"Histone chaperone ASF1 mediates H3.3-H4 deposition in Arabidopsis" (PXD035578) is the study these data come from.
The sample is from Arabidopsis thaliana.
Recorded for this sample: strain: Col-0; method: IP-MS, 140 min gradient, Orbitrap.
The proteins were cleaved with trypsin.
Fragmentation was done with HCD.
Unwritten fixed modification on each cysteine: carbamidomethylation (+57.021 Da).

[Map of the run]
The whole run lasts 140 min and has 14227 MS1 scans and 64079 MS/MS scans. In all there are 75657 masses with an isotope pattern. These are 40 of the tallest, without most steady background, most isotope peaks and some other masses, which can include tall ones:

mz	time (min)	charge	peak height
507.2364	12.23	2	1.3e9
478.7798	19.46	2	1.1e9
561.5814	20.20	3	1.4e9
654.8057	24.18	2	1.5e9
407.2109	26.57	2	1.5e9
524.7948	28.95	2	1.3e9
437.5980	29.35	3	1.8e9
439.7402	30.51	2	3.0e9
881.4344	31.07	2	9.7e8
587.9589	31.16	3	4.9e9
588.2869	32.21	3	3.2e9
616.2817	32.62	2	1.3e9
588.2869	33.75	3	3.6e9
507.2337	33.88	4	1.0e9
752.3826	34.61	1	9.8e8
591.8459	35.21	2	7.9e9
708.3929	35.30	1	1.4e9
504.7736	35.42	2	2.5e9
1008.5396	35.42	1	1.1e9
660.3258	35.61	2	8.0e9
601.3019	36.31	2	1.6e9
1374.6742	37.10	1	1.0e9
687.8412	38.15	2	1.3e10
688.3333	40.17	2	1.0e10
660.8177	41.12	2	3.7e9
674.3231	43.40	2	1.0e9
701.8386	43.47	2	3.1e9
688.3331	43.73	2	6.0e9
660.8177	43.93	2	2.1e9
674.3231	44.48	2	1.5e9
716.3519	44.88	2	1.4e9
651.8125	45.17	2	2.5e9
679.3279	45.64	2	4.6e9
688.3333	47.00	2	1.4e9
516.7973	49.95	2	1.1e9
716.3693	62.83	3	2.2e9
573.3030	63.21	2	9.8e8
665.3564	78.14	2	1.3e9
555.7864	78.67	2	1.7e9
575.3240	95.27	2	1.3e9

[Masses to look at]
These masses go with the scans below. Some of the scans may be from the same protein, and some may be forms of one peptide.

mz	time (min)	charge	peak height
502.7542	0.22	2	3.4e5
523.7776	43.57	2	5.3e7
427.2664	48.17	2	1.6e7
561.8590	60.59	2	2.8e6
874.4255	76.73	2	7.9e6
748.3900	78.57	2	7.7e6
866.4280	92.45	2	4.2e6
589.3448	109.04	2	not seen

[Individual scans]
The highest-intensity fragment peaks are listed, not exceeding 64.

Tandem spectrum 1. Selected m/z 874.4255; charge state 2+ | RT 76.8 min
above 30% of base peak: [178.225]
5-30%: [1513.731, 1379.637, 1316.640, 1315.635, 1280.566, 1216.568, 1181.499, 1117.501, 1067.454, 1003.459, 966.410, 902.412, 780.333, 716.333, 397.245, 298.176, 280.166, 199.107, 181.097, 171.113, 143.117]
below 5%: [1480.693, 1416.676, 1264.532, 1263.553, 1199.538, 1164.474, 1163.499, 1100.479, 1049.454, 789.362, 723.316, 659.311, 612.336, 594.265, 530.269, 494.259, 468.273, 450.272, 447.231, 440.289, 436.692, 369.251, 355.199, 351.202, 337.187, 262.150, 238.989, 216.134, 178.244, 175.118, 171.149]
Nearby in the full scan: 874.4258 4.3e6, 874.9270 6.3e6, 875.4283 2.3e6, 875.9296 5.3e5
Top hit: GIPTVVNTWGEM(+15.99)NASR
Confidence in the match: 99%
Source protein: Uncharacterized protein (At1g29320, A0A178WI54)
What each peak is: 175.12 y(1), 262.15 y(2), 447.23 y(4), 594.27 y(5), 723.32 y(6), 780.33 y(7), 966.41 y(8), 1067.45 y(9), 1181.50 y(10), 1280.57 y(11), 1379.64 y(12), 1480.69 y(13), 789.36 y(14)^2, 171.11 b(2), 530.27 y(5)-CH4SO, 659.31 y(6)-CH4SO, 716.33 y(7)-CH4SO, 902.41 y(8)-CH4SO, 1003.46 y(9)-CH4SO, 1049.45 y(9)-H2O, 1117.50 y(10)-CH4SO, 1163.50 y(10)-H2O, 1164.47 y(10)-NH3, 1216.57 y(11)-CH4SO, 1263.55 y(11)-NH3, 1315.64 y(12)-CH4SO, 1416.68 y(13)-CH4SO, 1513.73 y(14)-CH4SO, 351.20 b(4)-H2O, 450.27 b(5)-H2O, 143.12 a(2), 280.17 internal PTV-H2O, 298.18 internal PTV, 397.25 internal PTVV, 612.34 internal PTVVNT, 1316.64 y(12)-CH4SO isotope

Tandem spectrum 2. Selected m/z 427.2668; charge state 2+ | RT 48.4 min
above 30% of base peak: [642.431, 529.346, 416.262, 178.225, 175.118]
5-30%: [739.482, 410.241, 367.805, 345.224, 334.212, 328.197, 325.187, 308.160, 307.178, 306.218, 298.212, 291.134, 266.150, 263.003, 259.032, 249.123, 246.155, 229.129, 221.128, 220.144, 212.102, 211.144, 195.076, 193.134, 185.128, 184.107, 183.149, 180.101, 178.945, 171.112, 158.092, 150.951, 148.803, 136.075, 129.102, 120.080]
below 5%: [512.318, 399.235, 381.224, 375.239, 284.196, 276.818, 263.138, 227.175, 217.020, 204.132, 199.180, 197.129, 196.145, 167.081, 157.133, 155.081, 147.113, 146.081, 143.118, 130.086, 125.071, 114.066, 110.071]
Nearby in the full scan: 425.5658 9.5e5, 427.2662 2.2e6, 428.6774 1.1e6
Top hit: NPLLAVAR
Confidence in the match: 99%
Source protein: Uncharacterized protein (At1g29320, A0A178WI54)
What each peak is: 175.12 y(1), 246.16 y(2), 345.22 y(3), 416.26 y(4), 529.35 y(5), 642.43 y(6), 739.48 y(7), 212.10 b(2), 325.19 b(3), 158.09 y(1)-NH3, 229.13 y(2)-NH3, 328.20 y(3)-NH3, 399.24 y(4)-NH3, 512.32 y(5)-NH3, 195.08 b(2)-NH3, 307.18 b(3)-H2O, 308.16 b(3)-NH3, 184.11 a(2), 143.12 internal AV-CO, 157.13 internal LA-CO, 171.11 internal AV, 183.15 internal PL-CO, 185.13 internal LA, 199.18 internal LL-CO, 211.14 internal PL, 227.18 internal LL, 284.20 internal LAV, 298.21 internal LLA

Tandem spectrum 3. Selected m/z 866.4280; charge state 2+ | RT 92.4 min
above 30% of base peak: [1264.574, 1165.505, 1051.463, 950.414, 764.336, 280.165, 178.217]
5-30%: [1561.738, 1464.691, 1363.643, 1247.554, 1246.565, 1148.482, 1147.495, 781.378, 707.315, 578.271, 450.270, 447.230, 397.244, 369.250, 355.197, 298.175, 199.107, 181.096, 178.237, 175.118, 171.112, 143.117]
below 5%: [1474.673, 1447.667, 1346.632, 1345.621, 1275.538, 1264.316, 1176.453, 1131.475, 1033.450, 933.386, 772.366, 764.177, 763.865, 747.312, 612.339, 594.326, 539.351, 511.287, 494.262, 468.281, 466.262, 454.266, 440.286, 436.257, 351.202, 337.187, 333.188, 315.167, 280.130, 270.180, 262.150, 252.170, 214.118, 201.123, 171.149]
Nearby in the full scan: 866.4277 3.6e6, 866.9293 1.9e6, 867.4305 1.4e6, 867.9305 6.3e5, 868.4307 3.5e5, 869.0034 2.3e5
Relative to scan 1, this peptide measures about 16.00 Da lighter. Shared peaks include that scan's b(2), y(1), y(2) and y(4). Moved by the same mass: scan 1's y(5) to 578.27, y(6) to 707.32, y(7) to 764.34, y(8) to 950.41, y(9) to 1051.46.
Top hit: GIPTVVNTWGEMNASR
Confidence in the match: 99%
Source protein: Uncharacterized protein (At1g29320, A0A178WI54)
What each peak is: 175.12 y(1), 262.15 y(2), 333.19 y(3), 447.23 y(4), 578.27 y(5), 707.32 y(6), 764.34 y(7), 950.41 y(8), 1051.46 y(9), 1165.51 y(10), 1264.57 y(11), 1363.64 y(12), 1464.69 y(13), 1561.74 y(14), 781.38 y(14)^2, 171.11 b(2), 468.28 b(5), 747.31 y(7)-NH3, 933.39 y(8)-NH3, 1033.45 y(9)-H2O, 1147.50 y(10)-H2O, 1148.48 y(10)-NH3, 1246.57 y(11)-H2O, 1247.55 y(11)-NH3, 1345.62 y(12)-H2O, 1447.67 y(13)-NH3, 772.37 y(14)-H2O^2, 351.20 b(4)-H2O, 450.27 b(5)-H2O, 143.12 a(2), 440.29 a(5), 181.10 internal PT-H2O, 199.11 internal PT, 201.12 internal TV, 214.12 internal VN, 280.17 internal PTV-H2O, 298.18 internal PTV, 315.17 internal VNT, 397.24 internal PTVV, 511.29 internal PTVVN, 612.34 internal PTVVNT

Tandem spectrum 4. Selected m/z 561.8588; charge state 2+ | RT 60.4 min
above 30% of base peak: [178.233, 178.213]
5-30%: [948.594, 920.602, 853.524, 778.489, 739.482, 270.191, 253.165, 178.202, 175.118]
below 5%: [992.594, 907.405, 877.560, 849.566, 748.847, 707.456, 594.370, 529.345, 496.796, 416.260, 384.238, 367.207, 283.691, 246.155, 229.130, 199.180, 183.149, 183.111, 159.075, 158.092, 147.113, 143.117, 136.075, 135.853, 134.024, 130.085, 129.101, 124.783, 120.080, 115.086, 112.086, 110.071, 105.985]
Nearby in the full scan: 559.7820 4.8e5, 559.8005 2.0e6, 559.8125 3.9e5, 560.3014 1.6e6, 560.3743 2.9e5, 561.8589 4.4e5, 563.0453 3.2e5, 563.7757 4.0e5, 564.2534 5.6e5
Against scan 2, this peptide measures about 269.18 Da heavier. Shared peaks include scan 2's y(1), y(2), y(4), y(5) and y(7). Shifted by that mass: scan 2's b(3) to 594.37 (b(5) here).
Top hit: LRNPLLAVAR
Confidence in the match: 99%
Source protein: Uncharacterized protein (At1g29320, A0A178WI54)
What each peak is: 175.12 y(1), 246.16 y(2), 416.26 y(4), 529.35 y(5), 739.48 y(7), 853.52 y(8), 270.19 b(2), 384.24 b(3), 594.37 b(5), 707.46 b(6), 778.49 b(7), 877.56 b(8), 948.59 b(9), 158.09 y(1)-NH3, 229.13 y(2)-NH3, 992.59 y(9)-NH3, 496.80 y(9)-NH3^2, 253.17 b(2)-NH3, 367.21 b(3)-NH3, 849.57 a(8), 920.60 a(9), 112.09 Imm-R-NH3

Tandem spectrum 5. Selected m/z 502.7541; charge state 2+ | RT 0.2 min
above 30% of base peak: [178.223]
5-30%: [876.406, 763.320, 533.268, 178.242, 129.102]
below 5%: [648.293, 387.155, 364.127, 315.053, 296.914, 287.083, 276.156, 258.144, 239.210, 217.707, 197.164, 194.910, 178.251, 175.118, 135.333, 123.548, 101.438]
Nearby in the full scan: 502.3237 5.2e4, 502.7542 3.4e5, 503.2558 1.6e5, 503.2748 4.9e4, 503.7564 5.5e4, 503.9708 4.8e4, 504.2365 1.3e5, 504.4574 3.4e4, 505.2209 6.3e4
Top hit: KIDDQTER
Confidence in the match: 99%
Source protein: Uncharacterized protein (At1g29320, A0A178WI54)
What each peak is: 175.12 y(1), 533.27 y(4), 648.29 y(5), 763.32 y(6), 876.41 y(7)

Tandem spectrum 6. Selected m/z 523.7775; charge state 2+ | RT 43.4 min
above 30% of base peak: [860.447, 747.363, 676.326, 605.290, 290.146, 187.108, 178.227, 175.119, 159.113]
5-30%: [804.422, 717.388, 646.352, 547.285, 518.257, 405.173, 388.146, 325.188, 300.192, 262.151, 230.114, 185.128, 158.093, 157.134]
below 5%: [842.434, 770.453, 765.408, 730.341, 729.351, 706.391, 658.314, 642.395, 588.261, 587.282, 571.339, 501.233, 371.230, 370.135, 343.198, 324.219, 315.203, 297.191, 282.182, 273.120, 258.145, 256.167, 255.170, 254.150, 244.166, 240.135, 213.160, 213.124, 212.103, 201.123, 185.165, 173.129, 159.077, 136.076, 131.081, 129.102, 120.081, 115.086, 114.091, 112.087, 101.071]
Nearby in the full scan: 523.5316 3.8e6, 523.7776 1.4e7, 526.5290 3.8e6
Top hit: SVLAASIDDR
Confidence in the match: 99%
Source protein: Uncharacterized protein (At1g29320, A0A178WI54)
What each peak is: 175.12 y(1), 290.15 y(2), 405.17 y(3), 518.26 y(4), 605.29 y(5), 676.33 y(6), 747.36 y(7), 860.45 y(8), 187.11 b(2), 300.19 b(3), 371.23 b(4), 158.09 y(1)-NH3, 273.12 y(2)-NH3, 388.15 y(3)-NH3, 501.23 y(4)-NH3, 587.28 y(5)-H2O, 588.26 y(5)-NH3, 658.31 y(6)-H2O, 729.35 y(7)-H2O, 730.34 y(7)-NH3, 842.43 y(8)-H2O, 282.18 b(3)-H2O, 159.11 a(2), 131.08 internal AS-CO, 157.13 internal LA-CO, 159.08 internal AS, 173.13 internal SI-CO, 185.13 internal LA, 185.17 internal VL-CO, 201.12 internal SI, 212.10 internal AAS-H2O, 213.16 internal VL, 230.11 internal AAS, 256.17 internal LAA, 343.20 internal LAAS, 112.09 Imm-R-NH3

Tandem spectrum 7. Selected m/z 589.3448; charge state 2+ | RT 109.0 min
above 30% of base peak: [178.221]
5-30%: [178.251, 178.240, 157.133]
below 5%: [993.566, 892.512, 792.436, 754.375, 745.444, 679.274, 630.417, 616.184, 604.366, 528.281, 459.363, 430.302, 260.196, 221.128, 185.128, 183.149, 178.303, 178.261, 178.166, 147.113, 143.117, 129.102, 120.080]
Top hit: ALTFDSLGLIK
Confidence in the match: 99%
Source protein: Uncharacterized protein (At1g29320, A0A178WI54)
What each peak is: 147.11 y(1), 260.20 y(2), 430.30 y(4), 630.42 y(6), 745.44 y(7), 892.51 y(8), 993.57 y(9), 185.13 b(2), 129.10 y(1)-H2O, 157.13 a(2), 120.08 Imm-F

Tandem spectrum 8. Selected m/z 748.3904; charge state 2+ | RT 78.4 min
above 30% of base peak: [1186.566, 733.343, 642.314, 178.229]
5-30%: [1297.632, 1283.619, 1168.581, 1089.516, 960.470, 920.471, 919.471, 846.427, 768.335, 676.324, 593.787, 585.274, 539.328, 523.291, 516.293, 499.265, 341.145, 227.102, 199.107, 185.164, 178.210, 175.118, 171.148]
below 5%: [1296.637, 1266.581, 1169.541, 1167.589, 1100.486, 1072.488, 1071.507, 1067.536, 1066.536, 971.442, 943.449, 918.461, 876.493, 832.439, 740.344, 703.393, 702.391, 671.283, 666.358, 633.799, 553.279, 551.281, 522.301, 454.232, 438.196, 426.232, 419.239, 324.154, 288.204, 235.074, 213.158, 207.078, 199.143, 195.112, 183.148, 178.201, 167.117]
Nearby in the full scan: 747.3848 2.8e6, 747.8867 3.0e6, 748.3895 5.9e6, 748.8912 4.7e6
Top hit: VIPPENLGCPPFR
Confidence in the match: 99%
Source protein: Uncharacterized protein (At1g29320, A0A178WI54)
What each peak is: 175.12 y(1), 419.24 y(3), 516.29 y(4), 676.32 y(5), 733.34 y(6), 846.43 y(7), 960.47 y(8), 1089.52 y(9), 1186.57 y(10), 593.79 y(10)^2, 1283.62 y(11), 642.31 y(11)^2, 213.16 b(2), 499.27 y(4)-NH3, 943.45 y(8)-NH3, 1071.51 y(9)-H2O, 1072.49 y(9)-NH3, 1169.54 y(10)-NH3, 585.27 y(10)-NH3^2, 1266.58 y(11)-NH3, 633.80 y(11)-NH3^2, 185.16 a(2), 167.12 internal PP-CO, 195.11 internal PP, 199.11 internal PE-CO, 227.10 internal PE, 324.15 internal PPE, 341.15 internal PEN, 438.20 internal PPEN, 454.23 internal PENL, 551.28 internal PPENL, 671.28 internal PENLGC

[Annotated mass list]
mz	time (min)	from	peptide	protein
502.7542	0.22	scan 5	KIDDQTER	Uncharacterized protein (A0A178WI54)
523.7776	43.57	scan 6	SVLAASIDDR	Uncharacterized protein (A0A178WI54)
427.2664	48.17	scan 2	NPLLAVAR	Uncharacterized protein (A0A178WI54)
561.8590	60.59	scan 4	LRNPLLAVAR	Uncharacterized protein (A0A178WI54)
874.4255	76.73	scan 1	GIPTVVNTWGEM(+15.99)NASR	Uncharacterized protein (A0A178WI54)
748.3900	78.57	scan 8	VIPPENLGCPPFR	Uncharacterized protein (A0A178WI54)
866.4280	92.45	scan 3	GIPTVVNTWGEMNASR	Uncharacterized protein (A0A178WI54)
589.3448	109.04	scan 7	ALTFDSLGLIK	Uncharacterized protein (A0A178WI54)

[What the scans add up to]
- Scans 1, 2, 3, 4, 5, 6, 7 and 8: 7 peptides of Uncharacterized protein (At1g29320, A0A178WI54). These scans cover residues 4-27, 37-72 and 115-122 of its 468 residues.